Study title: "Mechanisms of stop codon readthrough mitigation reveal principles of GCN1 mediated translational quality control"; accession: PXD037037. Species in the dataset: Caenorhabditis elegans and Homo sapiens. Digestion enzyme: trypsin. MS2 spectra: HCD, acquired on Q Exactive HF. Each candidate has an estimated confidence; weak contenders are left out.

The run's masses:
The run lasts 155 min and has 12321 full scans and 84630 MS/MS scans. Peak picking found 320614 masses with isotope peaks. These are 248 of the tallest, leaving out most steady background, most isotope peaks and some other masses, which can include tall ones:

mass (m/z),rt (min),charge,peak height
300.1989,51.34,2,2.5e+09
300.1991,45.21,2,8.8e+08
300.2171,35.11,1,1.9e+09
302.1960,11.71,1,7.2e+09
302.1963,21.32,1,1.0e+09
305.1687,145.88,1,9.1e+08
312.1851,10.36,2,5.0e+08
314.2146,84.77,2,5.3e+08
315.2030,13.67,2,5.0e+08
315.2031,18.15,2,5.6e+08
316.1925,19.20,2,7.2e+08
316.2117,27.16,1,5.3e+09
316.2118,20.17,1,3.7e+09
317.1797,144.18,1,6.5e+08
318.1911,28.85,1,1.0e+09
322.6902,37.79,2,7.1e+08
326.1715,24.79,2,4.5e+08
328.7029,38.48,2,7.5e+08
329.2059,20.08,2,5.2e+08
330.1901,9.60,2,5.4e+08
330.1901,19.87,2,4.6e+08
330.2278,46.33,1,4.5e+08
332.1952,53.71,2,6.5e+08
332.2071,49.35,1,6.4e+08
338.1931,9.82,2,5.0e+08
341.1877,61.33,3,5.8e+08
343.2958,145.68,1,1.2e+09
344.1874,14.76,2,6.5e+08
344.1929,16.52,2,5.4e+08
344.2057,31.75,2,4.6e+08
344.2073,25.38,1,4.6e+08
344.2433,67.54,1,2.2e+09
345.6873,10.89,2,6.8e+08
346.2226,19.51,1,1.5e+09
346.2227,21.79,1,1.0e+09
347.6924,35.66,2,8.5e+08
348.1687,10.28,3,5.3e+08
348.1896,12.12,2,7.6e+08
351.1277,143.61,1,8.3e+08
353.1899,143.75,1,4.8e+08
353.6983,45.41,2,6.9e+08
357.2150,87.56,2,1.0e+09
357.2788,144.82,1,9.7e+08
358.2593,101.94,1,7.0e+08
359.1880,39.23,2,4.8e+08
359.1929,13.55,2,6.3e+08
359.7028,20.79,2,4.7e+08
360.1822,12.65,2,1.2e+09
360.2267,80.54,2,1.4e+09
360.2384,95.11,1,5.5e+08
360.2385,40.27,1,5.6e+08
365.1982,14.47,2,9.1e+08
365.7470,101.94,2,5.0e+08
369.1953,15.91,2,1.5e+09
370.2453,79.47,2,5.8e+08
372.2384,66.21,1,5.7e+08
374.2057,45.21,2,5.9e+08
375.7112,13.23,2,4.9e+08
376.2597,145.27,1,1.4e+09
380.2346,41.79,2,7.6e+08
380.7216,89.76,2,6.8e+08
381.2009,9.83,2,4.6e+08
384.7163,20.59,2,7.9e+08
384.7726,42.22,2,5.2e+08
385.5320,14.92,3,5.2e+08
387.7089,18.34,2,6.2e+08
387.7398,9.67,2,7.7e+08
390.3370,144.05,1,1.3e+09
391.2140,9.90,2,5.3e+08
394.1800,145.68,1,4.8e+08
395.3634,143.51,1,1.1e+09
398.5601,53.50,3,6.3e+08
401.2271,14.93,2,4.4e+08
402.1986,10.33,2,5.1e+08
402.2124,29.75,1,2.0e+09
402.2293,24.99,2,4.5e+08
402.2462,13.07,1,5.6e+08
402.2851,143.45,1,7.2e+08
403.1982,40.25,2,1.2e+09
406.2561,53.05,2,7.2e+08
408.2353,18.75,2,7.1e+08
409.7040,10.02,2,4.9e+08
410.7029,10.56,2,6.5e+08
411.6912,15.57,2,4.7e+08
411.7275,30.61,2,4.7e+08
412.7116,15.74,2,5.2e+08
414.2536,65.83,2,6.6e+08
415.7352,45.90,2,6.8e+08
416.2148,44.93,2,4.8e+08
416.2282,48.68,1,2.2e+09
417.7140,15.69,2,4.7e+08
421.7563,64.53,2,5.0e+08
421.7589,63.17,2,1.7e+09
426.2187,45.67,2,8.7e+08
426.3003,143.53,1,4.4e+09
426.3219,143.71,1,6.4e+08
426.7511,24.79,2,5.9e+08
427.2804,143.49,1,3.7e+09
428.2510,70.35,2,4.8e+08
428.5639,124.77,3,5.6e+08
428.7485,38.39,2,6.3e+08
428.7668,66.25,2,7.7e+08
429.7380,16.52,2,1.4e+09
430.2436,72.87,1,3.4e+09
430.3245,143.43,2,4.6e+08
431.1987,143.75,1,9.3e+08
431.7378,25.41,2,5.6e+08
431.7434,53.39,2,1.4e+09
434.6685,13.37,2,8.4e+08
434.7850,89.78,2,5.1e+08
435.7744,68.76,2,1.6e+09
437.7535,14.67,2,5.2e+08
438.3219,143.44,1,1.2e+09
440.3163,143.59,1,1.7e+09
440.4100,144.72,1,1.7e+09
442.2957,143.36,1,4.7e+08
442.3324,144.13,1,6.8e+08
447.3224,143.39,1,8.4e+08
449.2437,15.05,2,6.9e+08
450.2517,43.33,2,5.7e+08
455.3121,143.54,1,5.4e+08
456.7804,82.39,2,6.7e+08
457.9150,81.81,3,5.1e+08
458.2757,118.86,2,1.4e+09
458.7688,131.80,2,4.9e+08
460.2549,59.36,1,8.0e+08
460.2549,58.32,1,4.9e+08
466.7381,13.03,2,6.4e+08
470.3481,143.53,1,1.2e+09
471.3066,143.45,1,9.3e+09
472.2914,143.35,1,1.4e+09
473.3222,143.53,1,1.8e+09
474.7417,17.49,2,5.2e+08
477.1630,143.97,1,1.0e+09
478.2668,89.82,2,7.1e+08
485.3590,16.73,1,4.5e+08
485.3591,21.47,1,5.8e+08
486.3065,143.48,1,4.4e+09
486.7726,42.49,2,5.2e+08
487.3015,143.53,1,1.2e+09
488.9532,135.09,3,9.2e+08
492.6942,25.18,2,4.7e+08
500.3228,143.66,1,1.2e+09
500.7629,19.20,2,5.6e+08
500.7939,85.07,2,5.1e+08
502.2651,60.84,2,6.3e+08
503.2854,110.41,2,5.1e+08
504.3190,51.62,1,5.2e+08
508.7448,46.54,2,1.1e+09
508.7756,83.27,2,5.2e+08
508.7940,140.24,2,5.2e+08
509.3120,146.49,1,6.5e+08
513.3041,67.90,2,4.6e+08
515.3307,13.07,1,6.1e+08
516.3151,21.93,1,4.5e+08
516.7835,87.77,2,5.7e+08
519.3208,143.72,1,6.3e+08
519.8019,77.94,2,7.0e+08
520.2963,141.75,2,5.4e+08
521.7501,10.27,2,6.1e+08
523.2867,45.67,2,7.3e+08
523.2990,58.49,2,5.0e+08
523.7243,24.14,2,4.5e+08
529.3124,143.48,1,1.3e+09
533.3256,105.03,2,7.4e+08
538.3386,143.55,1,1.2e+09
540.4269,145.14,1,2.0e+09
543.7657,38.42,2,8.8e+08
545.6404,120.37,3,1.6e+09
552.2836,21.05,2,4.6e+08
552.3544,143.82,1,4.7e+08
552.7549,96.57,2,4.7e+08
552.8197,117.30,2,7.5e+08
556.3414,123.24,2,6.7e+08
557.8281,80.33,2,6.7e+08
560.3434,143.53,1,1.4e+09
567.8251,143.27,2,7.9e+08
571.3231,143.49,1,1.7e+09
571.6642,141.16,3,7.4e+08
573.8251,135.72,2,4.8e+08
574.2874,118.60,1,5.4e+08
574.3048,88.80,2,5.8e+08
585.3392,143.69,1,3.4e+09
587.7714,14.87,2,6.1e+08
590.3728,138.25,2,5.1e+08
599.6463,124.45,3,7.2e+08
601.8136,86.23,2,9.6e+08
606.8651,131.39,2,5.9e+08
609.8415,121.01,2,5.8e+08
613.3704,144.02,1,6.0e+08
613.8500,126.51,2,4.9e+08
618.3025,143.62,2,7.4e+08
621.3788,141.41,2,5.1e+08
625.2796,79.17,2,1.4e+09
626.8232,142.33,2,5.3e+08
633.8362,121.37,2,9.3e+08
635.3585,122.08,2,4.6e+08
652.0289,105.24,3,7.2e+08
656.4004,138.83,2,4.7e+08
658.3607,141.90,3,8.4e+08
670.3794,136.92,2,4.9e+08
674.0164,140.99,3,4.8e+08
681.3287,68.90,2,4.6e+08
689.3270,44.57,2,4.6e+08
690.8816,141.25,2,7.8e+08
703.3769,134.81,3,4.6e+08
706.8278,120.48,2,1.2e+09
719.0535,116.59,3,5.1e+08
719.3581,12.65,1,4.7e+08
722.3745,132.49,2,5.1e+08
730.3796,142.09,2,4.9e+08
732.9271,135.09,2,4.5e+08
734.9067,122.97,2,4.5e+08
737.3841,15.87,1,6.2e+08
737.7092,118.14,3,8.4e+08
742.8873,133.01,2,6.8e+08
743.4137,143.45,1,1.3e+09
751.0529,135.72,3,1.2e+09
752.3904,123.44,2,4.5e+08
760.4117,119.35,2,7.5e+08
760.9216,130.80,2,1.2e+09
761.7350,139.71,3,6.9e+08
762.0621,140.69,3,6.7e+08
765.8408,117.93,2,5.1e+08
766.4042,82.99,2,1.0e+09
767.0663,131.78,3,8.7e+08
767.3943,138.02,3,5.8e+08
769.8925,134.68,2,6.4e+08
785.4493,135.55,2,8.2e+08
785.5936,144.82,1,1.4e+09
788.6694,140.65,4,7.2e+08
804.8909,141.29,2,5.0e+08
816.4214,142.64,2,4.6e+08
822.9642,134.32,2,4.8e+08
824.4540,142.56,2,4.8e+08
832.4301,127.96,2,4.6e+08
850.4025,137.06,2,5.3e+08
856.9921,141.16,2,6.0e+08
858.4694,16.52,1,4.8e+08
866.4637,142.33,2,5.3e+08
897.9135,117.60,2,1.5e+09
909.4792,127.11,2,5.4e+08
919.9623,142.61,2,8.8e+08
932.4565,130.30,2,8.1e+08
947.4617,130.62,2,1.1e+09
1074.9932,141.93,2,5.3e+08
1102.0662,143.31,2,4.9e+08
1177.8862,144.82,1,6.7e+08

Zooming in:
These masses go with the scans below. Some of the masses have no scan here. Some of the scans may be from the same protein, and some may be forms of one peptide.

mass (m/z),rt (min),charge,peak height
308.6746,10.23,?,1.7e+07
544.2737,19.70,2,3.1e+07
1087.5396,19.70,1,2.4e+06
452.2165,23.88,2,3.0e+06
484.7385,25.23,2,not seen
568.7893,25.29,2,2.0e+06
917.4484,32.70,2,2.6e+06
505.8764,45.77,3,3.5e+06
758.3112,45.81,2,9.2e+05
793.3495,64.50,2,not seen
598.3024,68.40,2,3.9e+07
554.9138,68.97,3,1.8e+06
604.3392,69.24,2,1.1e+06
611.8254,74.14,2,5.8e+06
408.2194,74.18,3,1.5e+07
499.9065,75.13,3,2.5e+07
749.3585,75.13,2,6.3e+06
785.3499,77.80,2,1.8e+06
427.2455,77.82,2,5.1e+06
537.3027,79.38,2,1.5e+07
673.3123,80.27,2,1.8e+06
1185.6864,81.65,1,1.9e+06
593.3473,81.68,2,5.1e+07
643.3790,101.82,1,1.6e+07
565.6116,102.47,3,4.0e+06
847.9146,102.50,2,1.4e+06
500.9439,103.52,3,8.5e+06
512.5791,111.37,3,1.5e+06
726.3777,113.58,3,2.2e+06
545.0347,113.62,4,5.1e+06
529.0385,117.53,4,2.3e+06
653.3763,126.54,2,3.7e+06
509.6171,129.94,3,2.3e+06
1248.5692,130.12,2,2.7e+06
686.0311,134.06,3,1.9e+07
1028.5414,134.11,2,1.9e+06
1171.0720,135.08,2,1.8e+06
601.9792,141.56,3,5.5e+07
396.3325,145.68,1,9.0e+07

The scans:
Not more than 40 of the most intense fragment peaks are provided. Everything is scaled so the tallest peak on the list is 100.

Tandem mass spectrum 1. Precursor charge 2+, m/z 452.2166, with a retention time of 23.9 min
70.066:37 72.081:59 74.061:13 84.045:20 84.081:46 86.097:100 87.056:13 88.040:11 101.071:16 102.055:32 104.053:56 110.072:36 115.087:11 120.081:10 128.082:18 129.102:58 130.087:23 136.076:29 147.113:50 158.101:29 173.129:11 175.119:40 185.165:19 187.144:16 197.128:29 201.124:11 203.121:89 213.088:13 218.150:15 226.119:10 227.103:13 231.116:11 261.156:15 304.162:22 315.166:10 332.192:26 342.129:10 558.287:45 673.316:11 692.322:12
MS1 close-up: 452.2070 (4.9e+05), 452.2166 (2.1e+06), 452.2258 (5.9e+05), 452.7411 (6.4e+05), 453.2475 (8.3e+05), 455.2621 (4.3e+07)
Rank 1: MVDPEANK
How sure: 99%
Not ruled out: none in contention
Matched peaks:
147.113 → y1
261.156 → y2
332.192 → y3
558.287 → y5
673.316 → y6
231.116 → b2
129.102 → y1-H2O
130.087 → y1-NH3
315.166 → y3-NH3
203.121 → a2
342.129 → internal DPE
70.066 → imm P
72.081 → imm V
84.045 → imm E-H2O
84.081 → imm K-NH3
87.056 → imm N
88.040 → imm D
102.055 → imm E
104.053 → imm M

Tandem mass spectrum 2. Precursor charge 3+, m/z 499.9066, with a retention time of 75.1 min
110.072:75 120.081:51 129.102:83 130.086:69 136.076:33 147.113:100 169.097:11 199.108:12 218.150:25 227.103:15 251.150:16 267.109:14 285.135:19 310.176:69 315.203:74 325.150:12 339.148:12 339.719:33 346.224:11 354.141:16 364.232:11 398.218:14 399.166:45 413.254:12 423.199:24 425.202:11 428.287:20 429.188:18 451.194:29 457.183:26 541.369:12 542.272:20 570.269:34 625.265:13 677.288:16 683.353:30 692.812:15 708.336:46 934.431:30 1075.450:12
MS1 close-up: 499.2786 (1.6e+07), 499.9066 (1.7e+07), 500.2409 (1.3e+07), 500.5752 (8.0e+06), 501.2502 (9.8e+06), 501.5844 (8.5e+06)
Rank 1: LPSEHPEPWDYK
How sure: 99%
Not ruled out: none in contention
Matched peaks:
147.113 → y1
310.176 → y2
425.202 → y3
708.336 → y5
934.431 → y7
692.812 → y11 2+
129.102 → y1-H2O
130.086 → y1-NH3
354.141 → internal SEH
399.166 → internal PWD
451.194 → internal PSEH
625.265 → internal PEPWD
677.288 → internal PSEHPE
110.072 → imm H
136.076 → imm Y
Further peaks fit a co-eluting peptide: GDFHLLPAK/2 at m/z 499.28, with y2 218.150, y3 315.203, y4 428.287, b4 457.183, y5 541.369, b5 570.269, b6 683.353

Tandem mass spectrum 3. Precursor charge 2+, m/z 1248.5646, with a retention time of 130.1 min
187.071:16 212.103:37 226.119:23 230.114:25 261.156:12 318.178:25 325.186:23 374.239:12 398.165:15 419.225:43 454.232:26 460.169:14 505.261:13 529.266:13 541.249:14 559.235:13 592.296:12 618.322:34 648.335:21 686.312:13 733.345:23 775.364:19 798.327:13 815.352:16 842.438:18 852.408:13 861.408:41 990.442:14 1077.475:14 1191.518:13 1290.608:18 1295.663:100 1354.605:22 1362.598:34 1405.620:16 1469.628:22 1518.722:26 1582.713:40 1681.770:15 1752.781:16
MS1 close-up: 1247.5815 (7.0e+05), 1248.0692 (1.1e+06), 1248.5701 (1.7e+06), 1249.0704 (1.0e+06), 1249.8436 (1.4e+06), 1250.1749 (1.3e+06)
Rank 1: AEGSDVANAVLDGADC[Carbamidomethyl]VM[Oxidation]LSGETAK
How sure: 90%
Not ruled out: none in contention
Matched peaks:
505.261 → y5
592.296 → y6
852.408 → y8
1354.605 → y13
1469.628 → y14
1582.713 → y15
1681.770 → y16
1752.781 → y17
460.169 → b5
559.235 → b6
815.352 → b9
1405.620 → y14-CH4SO
798.327 → b9-NH3
230.114 → a3

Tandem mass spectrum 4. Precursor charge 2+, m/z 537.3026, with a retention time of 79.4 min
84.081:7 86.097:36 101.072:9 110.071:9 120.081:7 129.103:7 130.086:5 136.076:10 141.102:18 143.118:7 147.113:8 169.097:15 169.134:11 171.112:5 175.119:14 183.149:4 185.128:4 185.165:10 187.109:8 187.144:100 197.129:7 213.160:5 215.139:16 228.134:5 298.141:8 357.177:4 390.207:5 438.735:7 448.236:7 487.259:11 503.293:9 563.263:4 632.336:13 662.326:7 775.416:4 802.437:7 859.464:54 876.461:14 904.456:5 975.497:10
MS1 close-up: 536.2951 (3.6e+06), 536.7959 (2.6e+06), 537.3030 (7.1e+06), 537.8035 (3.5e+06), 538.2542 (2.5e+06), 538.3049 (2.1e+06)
Rank 1: TLGGLEITNR
How sure: 99%
Not ruled out: none in contention
Matched peaks:
175.119 → y1
390.207 → y3
503.293 → y4
632.336 → y5
802.437 → y7
859.464 → y8
215.139 → b2
197.129 → b2-H2O
187.144 → a2
143.118 → internal LG-CO
171.112 → internal LG
228.134 → internal LGG
357.177 → internal GGLE
86.097 → imm L/I

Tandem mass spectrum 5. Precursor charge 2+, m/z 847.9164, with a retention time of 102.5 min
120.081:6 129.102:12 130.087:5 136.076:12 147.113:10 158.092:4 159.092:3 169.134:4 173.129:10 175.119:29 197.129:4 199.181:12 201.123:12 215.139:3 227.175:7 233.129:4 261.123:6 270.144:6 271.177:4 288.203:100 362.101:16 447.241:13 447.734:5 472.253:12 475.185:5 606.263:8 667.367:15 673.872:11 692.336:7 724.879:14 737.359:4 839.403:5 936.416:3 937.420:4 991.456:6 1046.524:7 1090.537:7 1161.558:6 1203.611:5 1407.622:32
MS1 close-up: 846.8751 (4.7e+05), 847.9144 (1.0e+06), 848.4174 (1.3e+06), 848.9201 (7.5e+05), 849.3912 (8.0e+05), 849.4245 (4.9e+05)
Rank 1: MDDILVDRYGNDLR
How sure: 99%
Not ruled out: none in contention
Matched peaks:
175.119 → y1
288.203 → y2
737.359 → y6
667.367 → y11 2+
724.879 → y12 2+
362.101 → b3
475.185 → b4
1407.622 → b12
158.092 → y1-NH3
271.177 → y2-NH3
991.456 → y8-NH3
1090.537 → y9-NH3
1203.611 → y10-NH3
839.403 → parent-NH3 2+
199.181 → internal IL-CO
227.175 → internal IL
136.076 → imm Y

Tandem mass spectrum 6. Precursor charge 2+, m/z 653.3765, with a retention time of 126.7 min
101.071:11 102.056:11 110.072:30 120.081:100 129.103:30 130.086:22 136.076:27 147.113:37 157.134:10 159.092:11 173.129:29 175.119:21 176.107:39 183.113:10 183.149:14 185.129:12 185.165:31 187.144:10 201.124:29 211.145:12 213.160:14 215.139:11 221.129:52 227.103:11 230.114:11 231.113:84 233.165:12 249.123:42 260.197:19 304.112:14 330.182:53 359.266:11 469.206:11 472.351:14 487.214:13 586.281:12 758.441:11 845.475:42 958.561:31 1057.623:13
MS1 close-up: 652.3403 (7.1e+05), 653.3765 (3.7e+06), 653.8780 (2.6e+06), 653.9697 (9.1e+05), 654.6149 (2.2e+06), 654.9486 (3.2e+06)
Rank 1: FTVLSNGDLVIK
How sure: 99%
Not ruled out: none in contention
Matched peaks:
147.113 → y1
260.197 → y2
359.266 → y3
472.351 → y4
758.441 → y7
845.475 → y8
958.561 → y9
1057.623 → y10
249.123 → b2
129.103 → y1-H2O
130.086 → y1-NH3
231.113 → b2-H2O
330.182 → b3-H2O
221.129 → a2
173.129 → internal TV-CO
183.113 → internal TV-H2O
185.165 → internal VL-CO
201.124 → internal TV
213.160 → internal VL
120.081 → imm F

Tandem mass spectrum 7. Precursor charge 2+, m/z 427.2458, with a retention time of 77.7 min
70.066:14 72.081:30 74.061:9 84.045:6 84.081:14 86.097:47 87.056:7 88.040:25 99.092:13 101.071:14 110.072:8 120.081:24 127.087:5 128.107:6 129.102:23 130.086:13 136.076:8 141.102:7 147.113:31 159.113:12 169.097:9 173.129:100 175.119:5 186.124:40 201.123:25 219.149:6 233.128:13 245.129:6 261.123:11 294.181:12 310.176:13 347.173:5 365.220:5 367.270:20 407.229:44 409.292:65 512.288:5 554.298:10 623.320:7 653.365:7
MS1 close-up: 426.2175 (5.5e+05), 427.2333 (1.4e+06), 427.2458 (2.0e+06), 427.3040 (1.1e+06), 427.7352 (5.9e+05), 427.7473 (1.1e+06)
Rank 1: TVVFPYK
How sure: 98%
Not ruled out: none in contention
Matched peaks:
147.113 → y1
310.176 → y2
407.229 → y3
554.298 → y4
653.365 → y5
201.123 → b2
129.102 → y1-H2O
130.086 → y1-NH3
74.061 → a1
173.129 → a2
233.128 → internal PY-CO
245.129 → internal FP
261.123 → internal PY
70.066 → imm P
72.081 → imm V
84.081 → imm K-NH3
120.081 → imm F
136.076 → imm Y

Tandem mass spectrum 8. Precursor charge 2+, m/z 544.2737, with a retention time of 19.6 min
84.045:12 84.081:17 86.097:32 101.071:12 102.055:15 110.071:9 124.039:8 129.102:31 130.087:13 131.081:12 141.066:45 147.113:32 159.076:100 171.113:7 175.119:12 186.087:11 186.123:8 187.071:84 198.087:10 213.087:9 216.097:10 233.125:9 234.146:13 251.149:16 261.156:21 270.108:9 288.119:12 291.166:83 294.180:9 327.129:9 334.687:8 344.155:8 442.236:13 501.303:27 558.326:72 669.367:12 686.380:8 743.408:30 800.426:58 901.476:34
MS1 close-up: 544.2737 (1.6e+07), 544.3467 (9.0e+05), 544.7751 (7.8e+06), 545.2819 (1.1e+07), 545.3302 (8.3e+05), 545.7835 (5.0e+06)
Rank 1: GETGGQGPIGSK
How sure: 99%
Not ruled out: none in contention
Matched peaks:
147.113 → y1
234.146 → y2
291.166 → y3
501.303 → y5
558.326 → y6
686.380 → y7
743.408 → y8
800.426 → y9
901.476 → y10
187.071 → b2
288.119 → b3
129.102 → y1-H2O
130.087 → y1-NH3
334.687 → y7-H2O 2+
442.236 → y10-H2O 2+
270.108 → b3-H2O
327.129 → b4-H2O
159.076 → a2
171.113 → internal IG
186.087 → internal GQ
198.087 → internal TGG-H2O
216.097 → internal TGG
344.155 → internal TGGQ
84.045 → imm E-H2O
84.081 → imm K-NH3
86.097 → imm L/I
101.071 → imm Q
102.055 → imm E

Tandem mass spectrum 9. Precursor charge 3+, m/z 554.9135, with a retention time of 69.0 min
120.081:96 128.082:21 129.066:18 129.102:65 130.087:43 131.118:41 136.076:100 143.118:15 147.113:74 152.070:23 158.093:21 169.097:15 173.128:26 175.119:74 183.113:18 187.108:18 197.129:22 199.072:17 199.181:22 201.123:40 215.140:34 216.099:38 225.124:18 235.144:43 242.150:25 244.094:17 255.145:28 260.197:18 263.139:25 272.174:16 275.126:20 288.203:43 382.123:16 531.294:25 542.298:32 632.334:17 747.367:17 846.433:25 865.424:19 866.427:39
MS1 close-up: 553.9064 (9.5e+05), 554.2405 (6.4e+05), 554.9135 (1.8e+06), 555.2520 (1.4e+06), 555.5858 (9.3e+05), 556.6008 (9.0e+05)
Rank 1: no reliable match

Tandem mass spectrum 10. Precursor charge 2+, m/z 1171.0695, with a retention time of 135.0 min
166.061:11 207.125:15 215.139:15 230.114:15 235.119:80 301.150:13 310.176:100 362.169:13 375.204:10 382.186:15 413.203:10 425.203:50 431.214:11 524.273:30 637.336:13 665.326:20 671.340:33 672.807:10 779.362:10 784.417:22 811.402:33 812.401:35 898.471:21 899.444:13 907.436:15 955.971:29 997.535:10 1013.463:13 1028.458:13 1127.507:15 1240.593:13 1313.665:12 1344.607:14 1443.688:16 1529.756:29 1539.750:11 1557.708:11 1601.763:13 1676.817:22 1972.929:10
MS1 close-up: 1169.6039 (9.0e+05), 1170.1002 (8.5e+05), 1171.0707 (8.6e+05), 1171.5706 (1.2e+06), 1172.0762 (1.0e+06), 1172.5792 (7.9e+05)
Rank 1: LTTDPHFSESGTAVNLFVDYK
How sure: 99%
Not ruled out: none in contention
Matched peaks:
310.176 → y2
425.203 → y3
524.273 → y4
671.340 → y5
784.417 → y6
898.471 → y7
997.535 → y8
1313.665 → y12
1529.756 → y14
1676.817 → y15
907.436 → y16 2+
955.971 → y17 2+
1013.463 → y18 2+
215.139 → b2
431.214 → b4
665.326 → b6
812.401 → b7
1028.458 → b9
1344.607 → b13
672.807 → b13 2+
1443.688 → b14
1557.708 → b15
779.362 → b15 2+
413.203 → b4-H2O
207.125 → internal PH-CO
230.114 → internal GTA
235.119 → internal PH
362.169 → internal FVD
375.204 → internal NLF
382.186 → internal PHF

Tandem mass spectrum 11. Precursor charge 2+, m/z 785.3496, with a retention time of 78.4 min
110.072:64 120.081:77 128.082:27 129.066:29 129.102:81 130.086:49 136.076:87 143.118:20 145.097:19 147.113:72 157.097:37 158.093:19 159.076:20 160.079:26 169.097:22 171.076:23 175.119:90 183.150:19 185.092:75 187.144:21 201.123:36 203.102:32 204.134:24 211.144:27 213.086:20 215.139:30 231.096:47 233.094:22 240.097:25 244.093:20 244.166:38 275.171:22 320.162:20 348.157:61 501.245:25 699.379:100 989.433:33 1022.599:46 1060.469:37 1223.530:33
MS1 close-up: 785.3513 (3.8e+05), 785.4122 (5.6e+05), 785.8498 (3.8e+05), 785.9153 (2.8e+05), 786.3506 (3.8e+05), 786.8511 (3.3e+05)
Rank 1: MTIEEEHAGDYFK
How sure: 60%
Not ruled out: none in contention
Matched peaks:
147.113 → y1
233.094 → b2
129.102 → y1-H2O
130.086 → y1-NH3
244.093 → internal AGD
110.072 → imm H
120.081 → imm F
136.076 → imm Y

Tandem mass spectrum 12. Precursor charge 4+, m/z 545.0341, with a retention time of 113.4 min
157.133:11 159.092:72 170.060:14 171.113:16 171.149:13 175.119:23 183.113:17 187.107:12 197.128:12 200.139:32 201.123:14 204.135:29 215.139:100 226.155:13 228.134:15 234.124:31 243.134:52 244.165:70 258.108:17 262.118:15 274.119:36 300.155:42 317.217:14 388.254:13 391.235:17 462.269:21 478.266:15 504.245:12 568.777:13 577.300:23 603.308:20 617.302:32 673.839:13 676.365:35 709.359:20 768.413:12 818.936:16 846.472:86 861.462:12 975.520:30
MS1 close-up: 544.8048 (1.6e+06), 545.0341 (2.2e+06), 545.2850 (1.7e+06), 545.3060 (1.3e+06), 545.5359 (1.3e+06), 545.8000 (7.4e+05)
Rank 1: AADWPTDVDNRINHAIAIGK
How sure: 90%
Not ruled out: none in contention
Matched peaks:
204.135 → y2
317.217 → y3
388.254 → y4
768.413 → y14 2+
818.936 → y15 2+
258.108 → b3
187.107 → y2-NH3
159.092 → imm W

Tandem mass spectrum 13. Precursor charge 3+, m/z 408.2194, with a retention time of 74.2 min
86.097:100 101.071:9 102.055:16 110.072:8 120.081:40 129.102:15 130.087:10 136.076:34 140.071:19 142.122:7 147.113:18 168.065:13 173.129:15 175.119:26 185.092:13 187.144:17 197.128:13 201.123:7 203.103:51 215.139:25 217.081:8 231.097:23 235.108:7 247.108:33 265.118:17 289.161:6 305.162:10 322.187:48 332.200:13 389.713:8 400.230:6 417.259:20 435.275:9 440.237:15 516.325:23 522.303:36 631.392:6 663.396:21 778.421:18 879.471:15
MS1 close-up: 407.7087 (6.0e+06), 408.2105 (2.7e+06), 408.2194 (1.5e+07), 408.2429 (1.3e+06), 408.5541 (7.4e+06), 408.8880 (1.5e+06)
Rank 1: TELTDFVNRK
How sure: 99%
Not ruled out: none in contention
Matched peaks:
147.113 → y1
417.259 → y3
516.325 → y4
663.396 → y5
332.200 → y5 2+
778.421 → y6
389.713 → y6 2+
879.471 → y7
440.237 → y7 2+
231.097 → b2
129.102 → y1-H2O
130.087 → y1-NH3
400.230 → y3-NH3
203.103 → a2
187.144 → internal LT-CO
197.128 → internal LT-H2O
215.139 → internal LT
217.081 → internal TD
86.097 → imm L/I
102.055 → imm E
120.081 → imm F

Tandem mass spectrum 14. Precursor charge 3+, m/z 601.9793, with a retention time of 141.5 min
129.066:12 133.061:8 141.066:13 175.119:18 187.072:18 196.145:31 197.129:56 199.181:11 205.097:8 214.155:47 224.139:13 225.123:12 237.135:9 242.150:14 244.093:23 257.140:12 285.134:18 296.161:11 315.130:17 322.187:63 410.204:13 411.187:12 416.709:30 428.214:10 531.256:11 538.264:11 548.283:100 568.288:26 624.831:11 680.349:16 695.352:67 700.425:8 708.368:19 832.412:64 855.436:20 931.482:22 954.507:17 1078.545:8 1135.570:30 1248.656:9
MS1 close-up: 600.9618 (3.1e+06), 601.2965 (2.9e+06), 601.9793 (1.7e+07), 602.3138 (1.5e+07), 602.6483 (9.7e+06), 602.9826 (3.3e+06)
Rank 1: QLADQLGFVHFPEFR
How sure: 99%
Not ruled out: none in contention
Matched peaks:
175.119 → y1
322.187 → y2
548.283 → y4
695.352 → y5
832.412 → y6
416.709 → y6 2+
931.482 → y7
1078.545 → y8
1135.570 → y9
568.288 → y9 2+
1248.656 → y10
624.831 → y10 2+
242.150 → b2
428.214 → b4
531.256 → y4-NH3
680.349 → y11-NH3 2+
224.139 → b2-H2O
225.123 → b2-NH3
296.161 → b3-NH3
410.204 → b4-H2O
411.187 → b4-NH3
538.264 → b5-H2O
708.368 → b7-H2O
855.436 → b8-H2O
954.507 → b9-H2O
214.155 → a2
187.072 → internal AD
205.097 → internal GF
237.135 → internal VH
244.093 → internal DQ
257.140 → internal HF-CO
285.134 → internal HF
315.130 → internal ADQ

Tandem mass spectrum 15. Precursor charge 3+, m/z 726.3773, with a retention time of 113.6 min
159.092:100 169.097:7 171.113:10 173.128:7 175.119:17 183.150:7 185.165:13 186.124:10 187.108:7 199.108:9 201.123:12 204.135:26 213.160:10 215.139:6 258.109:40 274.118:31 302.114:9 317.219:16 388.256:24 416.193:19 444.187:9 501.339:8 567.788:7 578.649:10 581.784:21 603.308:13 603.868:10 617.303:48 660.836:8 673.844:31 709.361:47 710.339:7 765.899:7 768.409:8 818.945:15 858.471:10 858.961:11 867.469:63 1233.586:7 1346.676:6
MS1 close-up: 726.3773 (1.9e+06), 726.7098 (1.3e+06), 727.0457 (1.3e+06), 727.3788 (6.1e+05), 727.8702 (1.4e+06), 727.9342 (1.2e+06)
The same neutral mass as scan 12, at another charge and at about the same time. The peaks in common include scan 12's b3, y2, y3, y4, y14 2+ and y15 2+.
Rank 1: AADWPTDVDNRINHAIAIGK
How sure: 90%
Not ruled out: none in contention
Matched peaks:
204.135 → y2
317.219 → y3
388.256 → y4
501.339 → y5
768.409 → y14 2+
818.945 → y15 2+
867.469 → y16 2+
258.109 → b3
444.187 → b4
186.124 → y2-H2O
187.108 → y2-NH3
858.471 → y16-H2O 2+
858.961 → y16-NH3 2+
416.193 → a4
171.113 → internal IG
199.108 → internal PT
274.118 → internal DW-CO
302.114 → internal DW
159.092 → imm W

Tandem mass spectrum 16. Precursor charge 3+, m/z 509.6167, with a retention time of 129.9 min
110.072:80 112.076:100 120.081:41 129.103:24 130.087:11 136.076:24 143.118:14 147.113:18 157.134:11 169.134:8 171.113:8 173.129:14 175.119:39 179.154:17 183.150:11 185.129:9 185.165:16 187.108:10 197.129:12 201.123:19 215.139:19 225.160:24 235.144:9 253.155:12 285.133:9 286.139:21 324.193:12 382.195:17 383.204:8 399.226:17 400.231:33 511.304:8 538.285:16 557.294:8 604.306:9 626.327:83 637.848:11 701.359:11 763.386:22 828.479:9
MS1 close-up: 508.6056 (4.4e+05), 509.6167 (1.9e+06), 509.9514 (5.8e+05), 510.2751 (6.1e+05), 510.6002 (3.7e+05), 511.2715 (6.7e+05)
Rank 1: [Acetyl]-PLAVDLLHPEPQR
How sure: 99%
Not ruled out: none in contention
Matched peaks:
175.119 → y1
400.231 → y3
626.327 → y5
763.386 → y6
382.195 → y6 2+
637.848 → y11 2+
253.155 → b2
324.193 → b3
538.285 → b5
383.204 → y3-NH3
235.144 → b2-H2O
112.076 → a1
225.160 → a2
143.118 → internal AV-CO
157.134 → internal LA-CO
171.113 → internal AV
185.129 → internal LA
286.139 → internal AVD
399.226 → internal LAVD
110.072 → imm H

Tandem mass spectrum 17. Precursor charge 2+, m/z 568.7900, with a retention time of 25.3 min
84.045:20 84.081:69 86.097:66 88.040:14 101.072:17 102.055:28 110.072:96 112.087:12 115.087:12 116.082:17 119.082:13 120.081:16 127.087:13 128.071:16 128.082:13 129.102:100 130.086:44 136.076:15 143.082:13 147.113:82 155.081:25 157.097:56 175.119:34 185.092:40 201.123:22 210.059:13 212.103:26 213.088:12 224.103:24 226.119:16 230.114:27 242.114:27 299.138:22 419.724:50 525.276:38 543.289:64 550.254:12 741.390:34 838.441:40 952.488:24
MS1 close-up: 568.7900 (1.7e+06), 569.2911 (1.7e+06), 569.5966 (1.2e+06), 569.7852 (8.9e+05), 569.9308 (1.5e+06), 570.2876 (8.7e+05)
Rank 1: SPGGPPTPGGANK
How sure: 99%
Not ruled out: none in contention
Matched peaks:
147.113 → y1
543.289 → y6
741.390 → y8
838.441 → y9
419.724 → y9 2+
952.488 → y11
525.276 → y12 2+
185.092 → b2
242.114 → b3
299.138 → b4
129.102 → y1-H2O
130.086 → y1-NH3
224.103 → b3-H2O
157.097 → a2
127.087 → internal PG-CO
155.081 → internal PG
212.103 → internal PGG
84.081 → imm K-NH3

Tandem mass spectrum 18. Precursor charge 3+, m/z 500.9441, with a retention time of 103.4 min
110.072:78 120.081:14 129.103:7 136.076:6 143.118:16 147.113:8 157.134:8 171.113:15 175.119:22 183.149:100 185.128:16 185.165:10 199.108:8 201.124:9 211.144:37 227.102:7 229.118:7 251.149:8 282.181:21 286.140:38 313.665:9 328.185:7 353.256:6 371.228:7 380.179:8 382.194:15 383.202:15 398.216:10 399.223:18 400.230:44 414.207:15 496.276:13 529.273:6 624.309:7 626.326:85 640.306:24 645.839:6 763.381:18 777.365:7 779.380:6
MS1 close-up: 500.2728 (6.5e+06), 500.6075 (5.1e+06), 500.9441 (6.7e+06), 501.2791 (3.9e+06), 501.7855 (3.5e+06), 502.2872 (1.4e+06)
Rank 1: PLAVDLLH[Oxidation]PEPQR
How sure: 40%
Not ruled out: none in contention
Matched peaks:
175.119 → y1
400.230 → y3
529.273 → y4
626.326 → y5
313.665 → y5 2+
779.380 → y6
645.839 → y11 2+
211.144 → b2
282.181 → b3
496.276 → b5
383.202 → y3-NH3
183.149 → a2
143.118 → internal AV-CO
157.134 → internal LA-CO
171.113 → internal AV
185.128 → internal LA
199.108 → internal PE-CO
201.124 → internal DL-CO
227.102 → internal PE
229.118 → internal DL
286.140 → internal AVD
328.185 → internal VDL
399.223 → internal LAVD
110.072 → imm H

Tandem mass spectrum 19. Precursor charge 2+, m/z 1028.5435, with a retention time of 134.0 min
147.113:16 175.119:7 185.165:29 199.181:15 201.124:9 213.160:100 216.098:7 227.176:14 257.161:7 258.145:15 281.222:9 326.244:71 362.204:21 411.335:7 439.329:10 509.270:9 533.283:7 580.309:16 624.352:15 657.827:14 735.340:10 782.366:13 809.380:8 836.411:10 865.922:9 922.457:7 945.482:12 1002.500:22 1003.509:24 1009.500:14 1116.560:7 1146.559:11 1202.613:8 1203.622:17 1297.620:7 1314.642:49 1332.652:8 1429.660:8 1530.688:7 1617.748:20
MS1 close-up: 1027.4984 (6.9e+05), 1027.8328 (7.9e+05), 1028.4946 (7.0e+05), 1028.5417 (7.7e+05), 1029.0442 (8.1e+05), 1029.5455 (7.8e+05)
Rank 1: VLLISTDPAHNISDAFSQK
How sure: 99%
Not ruled out: none in contention
Matched peaks:
147.113 → y1
362.204 → y3
509.270 → y4
580.309 → y5
782.366 → y7
1009.500 → y9
1146.559 → y10
1314.642 → y12
657.827 → y12 2+
1429.660 → y13
1617.748 → y15
809.380 → y15 2+
865.922 → y16 2+
922.457 → y17 2+
213.160 → b2
326.244 → b3
439.329 → b4
257.161 → y2-H2O
258.145 → y2-NH3
1297.620 → y12-NH3
185.165 → a2
411.335 → a4
199.181 → internal LL-CO
201.124 → internal IS
216.098 → internal SQ
227.176 → internal LL
533.283 → internal PAHNI

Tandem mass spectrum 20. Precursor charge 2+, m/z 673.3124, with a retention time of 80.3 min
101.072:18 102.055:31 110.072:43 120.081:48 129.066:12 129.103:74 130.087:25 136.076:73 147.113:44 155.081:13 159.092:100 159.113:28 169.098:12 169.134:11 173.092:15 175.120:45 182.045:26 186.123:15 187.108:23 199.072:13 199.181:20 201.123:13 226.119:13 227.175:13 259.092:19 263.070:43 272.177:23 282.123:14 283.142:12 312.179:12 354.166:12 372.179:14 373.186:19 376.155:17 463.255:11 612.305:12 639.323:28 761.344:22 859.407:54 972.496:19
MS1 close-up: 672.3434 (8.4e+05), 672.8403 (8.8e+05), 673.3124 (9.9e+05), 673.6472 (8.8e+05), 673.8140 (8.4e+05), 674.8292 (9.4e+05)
Rank 1: DM[Oxidation]LVNMYSTAGK
How sure: 90%
Not ruled out: none in contention
Matched peaks:
147.113 → y1
463.255 → y5
263.070 → b2
376.155 → b3
129.103 → y1-H2O
130.087 → y1-NH3
186.123 → y2-H2O
187.108 → y2-NH3
199.072 → b2-CH4SO
136.076 → imm Y

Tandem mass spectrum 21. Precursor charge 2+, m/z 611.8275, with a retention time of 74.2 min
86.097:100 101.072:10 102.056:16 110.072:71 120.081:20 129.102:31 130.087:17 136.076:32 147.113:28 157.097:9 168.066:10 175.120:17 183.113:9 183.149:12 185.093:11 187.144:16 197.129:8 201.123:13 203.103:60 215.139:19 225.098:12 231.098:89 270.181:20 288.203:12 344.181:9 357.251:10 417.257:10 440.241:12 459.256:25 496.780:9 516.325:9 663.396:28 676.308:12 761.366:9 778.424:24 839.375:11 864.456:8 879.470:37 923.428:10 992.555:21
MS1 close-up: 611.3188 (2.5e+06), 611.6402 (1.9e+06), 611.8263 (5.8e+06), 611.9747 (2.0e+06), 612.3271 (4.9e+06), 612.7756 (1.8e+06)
The same neutral mass as scan 13, at another charge and at about the same time. Recurring here: scan 13's b2, y1, y3, y4, y5, y6, y7 and y7 2+.
Rank 1: TELTDFVNRK
How sure: 99%
Not ruled out: none in contention
Matched peaks:
147.113 → y1
417.257 → y3
516.325 → y4
663.396 → y5
778.424 → y6
879.470 → y7
440.241 → y7 2+
992.555 → y8
496.780 → y8 2+
231.098 → b2
344.181 → b3
129.102 → y1-H2O
130.087 → y1-NH3
203.103 → a2
187.144 → internal LT-CO
197.129 → internal LT-H2O
215.139 → internal LT
86.097 → imm L/I
102.056 → imm E
120.081 → imm F
Further peaks fit a co-eluting peptide: GVILYGC[Carbamidomethyl]PGTGK/2 at m/z 611.32, with b2 157.097, b3 270.181, y5 459.256, y7 676.308, y8 839.375

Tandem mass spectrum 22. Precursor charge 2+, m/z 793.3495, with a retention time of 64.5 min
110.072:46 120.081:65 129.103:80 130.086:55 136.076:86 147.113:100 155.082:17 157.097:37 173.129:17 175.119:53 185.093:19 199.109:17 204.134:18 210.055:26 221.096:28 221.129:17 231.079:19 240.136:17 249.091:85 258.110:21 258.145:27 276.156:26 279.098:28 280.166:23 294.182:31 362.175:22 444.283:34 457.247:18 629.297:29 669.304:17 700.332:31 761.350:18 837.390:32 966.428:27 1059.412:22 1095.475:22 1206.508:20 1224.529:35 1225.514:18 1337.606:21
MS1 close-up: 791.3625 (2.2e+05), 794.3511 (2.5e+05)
Rank 1: M[Oxidation]TIEEEHAGDYFK
How sure: 99%
Not ruled out: none in contention
Matched peaks:
147.113 → y1
294.182 → y2
457.247 → y3
629.297 → y5
700.332 → y6
837.390 → y7
966.428 → y8
1095.475 → y9
1224.529 → y10
1337.606 → y11
669.304 → y11 2+
249.091 → b2
362.175 → b3
129.103 → y1-H2O
130.086 → y1-NH3
1206.508 → y10-H2O
185.093 → b2-CH4SO
231.079 → b2-H2O
221.096 → a2
761.350 → parent-CH4SO 2+
279.098 → internal DY
110.072 → imm H
120.081 → imm F
136.076 → imm Y

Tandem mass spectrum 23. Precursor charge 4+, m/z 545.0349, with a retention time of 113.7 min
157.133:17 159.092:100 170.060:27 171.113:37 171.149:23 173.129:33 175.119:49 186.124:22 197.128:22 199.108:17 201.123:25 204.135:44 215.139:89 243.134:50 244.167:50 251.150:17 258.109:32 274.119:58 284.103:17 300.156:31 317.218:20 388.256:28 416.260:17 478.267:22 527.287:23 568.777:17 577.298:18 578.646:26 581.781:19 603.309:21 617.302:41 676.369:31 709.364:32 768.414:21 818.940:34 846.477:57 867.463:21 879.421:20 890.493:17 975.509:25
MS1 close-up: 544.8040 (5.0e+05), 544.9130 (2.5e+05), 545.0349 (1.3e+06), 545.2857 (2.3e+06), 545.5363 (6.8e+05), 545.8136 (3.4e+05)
Same neutral mass as scan 15, in a different charge state and at about the same time. Shared peaks include that scan's b3, y2, y3, y4, y14 2+, y15 2+ and y16 2+.
Rank 1: AADWPTDVDNRINHAIAIGK
How sure: 90%
Not ruled out: none in contention
Matched peaks:
204.135 → y2
317.218 → y3
388.256 → y4
768.414 → y14 2+
818.940 → y15 2+
867.463 → y16 2+
578.646 → y16 3+
258.109 → b3
186.124 → y2-H2O
159.092 → imm W

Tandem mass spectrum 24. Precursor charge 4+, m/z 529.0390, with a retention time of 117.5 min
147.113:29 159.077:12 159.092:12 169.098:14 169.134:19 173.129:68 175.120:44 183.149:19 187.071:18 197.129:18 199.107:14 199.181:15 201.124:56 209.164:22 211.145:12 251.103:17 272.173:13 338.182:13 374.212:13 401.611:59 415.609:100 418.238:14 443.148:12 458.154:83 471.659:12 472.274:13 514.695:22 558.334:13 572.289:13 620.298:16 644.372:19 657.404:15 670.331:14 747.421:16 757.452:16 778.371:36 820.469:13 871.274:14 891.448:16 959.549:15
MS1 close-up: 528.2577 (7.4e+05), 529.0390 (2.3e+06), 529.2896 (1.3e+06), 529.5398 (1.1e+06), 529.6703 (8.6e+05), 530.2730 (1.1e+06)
Rank 1: SLTVHPTLPYLISASDDRK
How sure: 90%
Not ruled out: none in contention
Matched peaks:
147.113 → y1
418.238 → y3
620.298 → y5
778.371 → y7
891.448 → y8
201.124 → b2
747.421 → b14 2+
173.129 → a2
338.182 → internal TVH

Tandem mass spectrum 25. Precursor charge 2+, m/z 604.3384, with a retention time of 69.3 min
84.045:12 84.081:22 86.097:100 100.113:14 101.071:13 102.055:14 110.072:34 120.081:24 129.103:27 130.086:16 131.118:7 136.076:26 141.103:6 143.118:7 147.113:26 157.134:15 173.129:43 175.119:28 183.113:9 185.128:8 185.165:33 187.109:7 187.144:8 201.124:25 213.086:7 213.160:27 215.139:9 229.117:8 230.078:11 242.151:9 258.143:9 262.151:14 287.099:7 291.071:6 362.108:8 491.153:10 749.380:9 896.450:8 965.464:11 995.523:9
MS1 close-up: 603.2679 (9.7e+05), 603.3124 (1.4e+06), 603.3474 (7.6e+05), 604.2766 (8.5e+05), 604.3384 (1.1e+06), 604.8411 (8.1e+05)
Rank 1: LVVFTGTQSQK
How sure: 90%
Not ruled out: none in contention
Matched peaks:
147.113 → y1
749.380 → y7
896.450 → y8
995.523 → y9
213.160 → b2
129.103 → y1-H2O
130.086 → y1-NH3
258.143 → y2-NH3
185.165 → a2
84.045 → imm Q-NH3
84.081 → imm K-NH3
86.097 → imm L/I
101.071 → imm Q
120.081 → imm F

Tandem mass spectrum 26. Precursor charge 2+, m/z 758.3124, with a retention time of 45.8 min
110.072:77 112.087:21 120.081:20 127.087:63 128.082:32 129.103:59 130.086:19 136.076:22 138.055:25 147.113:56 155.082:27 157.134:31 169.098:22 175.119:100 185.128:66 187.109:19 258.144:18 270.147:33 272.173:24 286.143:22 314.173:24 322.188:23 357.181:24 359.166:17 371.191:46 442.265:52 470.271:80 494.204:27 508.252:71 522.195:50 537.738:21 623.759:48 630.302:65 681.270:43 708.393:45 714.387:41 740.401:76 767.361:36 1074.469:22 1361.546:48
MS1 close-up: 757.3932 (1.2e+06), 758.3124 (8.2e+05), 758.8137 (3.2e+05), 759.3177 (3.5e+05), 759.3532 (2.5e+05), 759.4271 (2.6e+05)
Rank 1: GPN[Deamidated]GDC[Carbamidomethyl]FHC[Carbamidomethyl]PTPR
How sure: 99%
Not ruled out: none in contention
Matched peaks:
175.119 → y1
272.173 → y2
470.271 → y4
630.302 → y5
767.361 → y6
1074.469 → y8
537.738 → y8 2+
623.759 → y10 2+
1361.546 → y11
681.270 → y11 2+
155.082 → b2
127.087 → a2
110.072 → imm H
112.087 → imm R-NH3
120.081 → imm F

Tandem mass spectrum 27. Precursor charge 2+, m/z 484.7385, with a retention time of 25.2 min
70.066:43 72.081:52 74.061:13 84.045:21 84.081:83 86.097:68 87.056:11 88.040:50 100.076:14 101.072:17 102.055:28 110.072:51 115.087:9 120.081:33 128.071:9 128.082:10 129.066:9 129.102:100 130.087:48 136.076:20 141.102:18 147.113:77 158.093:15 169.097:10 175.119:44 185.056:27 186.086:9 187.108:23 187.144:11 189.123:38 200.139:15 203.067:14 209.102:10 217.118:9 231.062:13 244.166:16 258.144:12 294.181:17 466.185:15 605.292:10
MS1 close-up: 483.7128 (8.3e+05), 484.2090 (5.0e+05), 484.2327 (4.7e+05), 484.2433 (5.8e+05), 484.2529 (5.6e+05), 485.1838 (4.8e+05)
Rank 1: none found

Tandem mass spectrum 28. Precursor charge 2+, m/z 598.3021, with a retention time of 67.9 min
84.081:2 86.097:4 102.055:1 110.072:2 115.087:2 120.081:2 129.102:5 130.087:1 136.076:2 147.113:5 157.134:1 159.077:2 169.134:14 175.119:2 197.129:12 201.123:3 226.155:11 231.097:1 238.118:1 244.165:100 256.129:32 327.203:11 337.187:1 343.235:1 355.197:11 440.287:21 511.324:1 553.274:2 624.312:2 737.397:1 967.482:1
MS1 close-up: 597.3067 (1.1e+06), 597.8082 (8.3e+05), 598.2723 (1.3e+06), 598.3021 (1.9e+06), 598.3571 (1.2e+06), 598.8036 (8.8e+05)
Rank 1: EVTELAGYTGR
How sure: 90%
Not ruled out: none in contention
Matched peaks:
175.119 → y1
553.274 → y5
624.312 → y6
737.397 → y7
967.482 → y9
102.055 → a1
201.123 → a2
86.097 → imm L/I
136.076 → imm Y

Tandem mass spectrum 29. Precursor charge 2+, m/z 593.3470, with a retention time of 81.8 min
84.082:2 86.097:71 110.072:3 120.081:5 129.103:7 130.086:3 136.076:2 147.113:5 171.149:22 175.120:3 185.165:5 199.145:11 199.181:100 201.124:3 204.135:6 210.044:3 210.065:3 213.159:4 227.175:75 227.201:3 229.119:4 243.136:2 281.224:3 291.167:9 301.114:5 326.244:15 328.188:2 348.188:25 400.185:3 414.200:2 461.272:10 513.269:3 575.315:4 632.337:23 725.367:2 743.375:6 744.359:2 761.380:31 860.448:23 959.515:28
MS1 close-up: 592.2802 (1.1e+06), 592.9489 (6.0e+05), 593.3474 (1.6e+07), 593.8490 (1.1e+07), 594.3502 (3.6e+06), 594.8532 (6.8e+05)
Rank 1: LIVVEGNIGSGK
How sure: 99%
Not ruled out: none in contention
Matched peaks:
147.113 → y1
204.135 → y2
291.167 → y3
348.188 → y4
461.272 → y5
575.315 → y6
632.337 → y7
761.380 → y8
860.448 → y9
959.515 → y10
227.175 → b2
326.244 → b3
129.103 → y1-H2O
130.086 → y1-NH3
743.375 → y8-H2O
744.359 → y8-NH3
199.181 → a2
171.149 → internal VV-CO
185.165 → internal IV-CO
199.145 → internal VV
201.124 → internal VE-CO
213.159 → internal IV
229.119 → internal VE
301.114 → internal EGN
328.188 → internal VVE
400.185 → internal VEGN
414.200 → internal EGNI
84.082 → imm K-NH3
86.097 → imm L/I

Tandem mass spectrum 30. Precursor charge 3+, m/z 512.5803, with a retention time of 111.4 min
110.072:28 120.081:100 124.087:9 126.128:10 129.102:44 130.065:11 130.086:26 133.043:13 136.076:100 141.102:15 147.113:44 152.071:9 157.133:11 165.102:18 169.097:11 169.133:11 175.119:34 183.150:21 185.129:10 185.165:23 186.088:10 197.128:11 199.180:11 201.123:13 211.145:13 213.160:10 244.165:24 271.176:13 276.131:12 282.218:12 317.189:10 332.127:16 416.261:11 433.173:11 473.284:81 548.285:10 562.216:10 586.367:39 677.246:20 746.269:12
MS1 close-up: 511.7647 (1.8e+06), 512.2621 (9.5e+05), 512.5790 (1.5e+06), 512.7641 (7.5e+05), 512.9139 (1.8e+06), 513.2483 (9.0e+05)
Rank 1: unknown

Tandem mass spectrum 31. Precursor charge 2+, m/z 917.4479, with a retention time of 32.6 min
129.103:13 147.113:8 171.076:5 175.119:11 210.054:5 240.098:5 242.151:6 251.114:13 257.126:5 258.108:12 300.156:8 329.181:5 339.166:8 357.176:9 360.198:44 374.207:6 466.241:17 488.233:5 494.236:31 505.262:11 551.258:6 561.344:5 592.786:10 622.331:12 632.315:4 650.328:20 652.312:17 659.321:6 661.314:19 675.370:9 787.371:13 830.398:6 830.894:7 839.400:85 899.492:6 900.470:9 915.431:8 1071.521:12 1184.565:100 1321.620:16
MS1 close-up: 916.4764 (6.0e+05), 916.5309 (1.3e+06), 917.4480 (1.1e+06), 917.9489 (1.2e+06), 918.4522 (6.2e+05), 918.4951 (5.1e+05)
Rank 1: GVP[Oxidation]GSVHP[Oxidation]GVQGPTGDQGR
How sure: 35%
Not ruled out: none in contention
Matched peaks:
175.119 → y1
360.198 → y3
787.371 → y8
915.431 → y9
1071.521 → y11
1184.565 → y12
592.786 → y12 2+
1321.620 → y13
661.314 → y13 2+
839.400 → y17 2+
650.328 → b7
830.398 → b18 2+
652.312 → y13-H2O 2+
830.894 → y17-NH3 2+
632.315 → b7-H2O
129.103 → a2
242.151 → a3
622.331 → a7
171.076 → internal P[Oxidation]G
240.098 → internal P[Oxidation]GS-H2O
251.114 → internal HP[Oxidation]
258.108 → internal P[Oxidation]GS
357.176 → internal VP[Oxidation]GS
494.236 → internal P[Oxidation]GSVH

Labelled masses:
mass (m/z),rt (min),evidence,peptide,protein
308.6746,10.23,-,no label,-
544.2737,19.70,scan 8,GETGGQGPIGSK,dpy-14
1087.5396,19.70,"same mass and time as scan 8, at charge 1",GETGGQGPIGSK,dpy-14
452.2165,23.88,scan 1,MVDPEANK,asna-1
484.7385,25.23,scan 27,no label,-
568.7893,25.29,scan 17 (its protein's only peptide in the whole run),SPGGPPTPGGANK,Uncharacterized protein (Q8MXU0) (rests on one peptide)
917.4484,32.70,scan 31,GVP[Oxidation]GSVHP[Oxidation]GVQGPTGDQGR (only a guess),"dpy-14, if the peptide is right"
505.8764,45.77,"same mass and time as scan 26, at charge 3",GPN[Deamidated]GDC[Carbamidomethyl]FHC[Carbamidomethyl]PTPR,dpy-14
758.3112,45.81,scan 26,GPN[Deamidated]GDC[Carbamidomethyl]FHC[Carbamidomethyl]PTPR,dpy-14
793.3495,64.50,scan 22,M[Oxidation]TIEEEHAGDYFK,pyk-1
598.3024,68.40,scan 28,EVTELAGYTGR,pmp-4
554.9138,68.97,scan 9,no label,-
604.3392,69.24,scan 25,LVVFTGTQSQK,eea-1
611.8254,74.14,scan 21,TELTDFVNRK,spp-27
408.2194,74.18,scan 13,TELTDFVNRK,spp-27
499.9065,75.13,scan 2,LPSEHPEPWDYK,nuo-4
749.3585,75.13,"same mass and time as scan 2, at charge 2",LPSEHPEPWDYK,nuo-4
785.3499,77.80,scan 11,MTIEEEHAGDYFK (uncertain),"pyk-1, if the peptide is right"
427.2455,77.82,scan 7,TVVFPYK,Hypoxia up-regulated protein 1 (Q22515)
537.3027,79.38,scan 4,TLGGLEITNR,Hypoxia up-regulated protein 1 (Q22515)
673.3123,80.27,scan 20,DM[Oxidation]LVNMYSTAGK,dpy-14
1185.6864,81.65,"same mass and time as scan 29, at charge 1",LIVVEGNIGSGK,nuo-4
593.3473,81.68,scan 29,LIVVEGNIGSGK,nuo-4
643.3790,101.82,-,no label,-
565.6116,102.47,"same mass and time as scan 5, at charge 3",MDDILVDRYGNDLR,nuo-4
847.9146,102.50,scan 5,MDDILVDRYGNDLR,nuo-4
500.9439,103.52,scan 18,PLAVDLLH[Oxidation]PEPQR (only a guess),"rps-27, if the peptide is right"
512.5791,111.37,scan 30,no label,-
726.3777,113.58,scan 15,AADWPTDVDNRINHAIAIGK,pyk-1
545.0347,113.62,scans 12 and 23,AADWPTDVDNRINHAIAIGK,pyk-1
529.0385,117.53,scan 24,SLTVHPTLPYLISASDDRK,Beta'-coat protein (A0A1D3PDA8)
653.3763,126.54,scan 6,FTVLSNGDLVIK,zig-4
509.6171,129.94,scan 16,[Acetyl]-PLAVDLLHPEPQR,rps-27
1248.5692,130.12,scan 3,AEGSDVANAVLDGADC[Carbamidomethyl]VM[Oxidation]LSGETAK,pyk-1
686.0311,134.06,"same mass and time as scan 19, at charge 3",VLLISTDPAHNISDAFSQK,asna-1
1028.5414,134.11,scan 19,VLLISTDPAHNISDAFSQK,asna-1
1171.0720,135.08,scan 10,LTTDPHFSESGTAVNLFVDYK,pyk-1
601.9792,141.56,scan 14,QLADQLGFVHFPEFR,nuo-4
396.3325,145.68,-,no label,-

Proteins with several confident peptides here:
- Scans 1 and 19: 2 peptides of ATPase asna-1 (asna-1, P30632). These scans cover residues 49-67 and 334-341 of its 342 residues.
- Scans 2, 5, 14 and 29: 4 peptides of NADH dehydrogenase [ubiquinone] 1 alpha subcomplex subunit 10, mitochondrial (nuo-4, Q21233). These scans cover residues 39-50, 74-85 and 91-119 of its 436 residues.
- Scans 3, 10, 12, 15, 22 and 23: 4 peptides of Pyruvate kinase (pyk-1, B7WNA0). These scans cover residues 387-399, 524-544, 725-749 and 861-880 of its 913 residues. Scan 11 may belong here too.
- Scans 4 and 7: 2 peptides of Hypoxia up-regulated protein 1 (CELE_T14G8.3, Q22515). These scans cover residues 126-132 and 263-272 of its 921 residues.
- Scans 8, 20 and 26: 3 peptides of COLlagen structural (dpy-14, G5EEB6). These scans cover residues 59-70 and 293-317 of its 322 residues. Scan 31 may belong here too.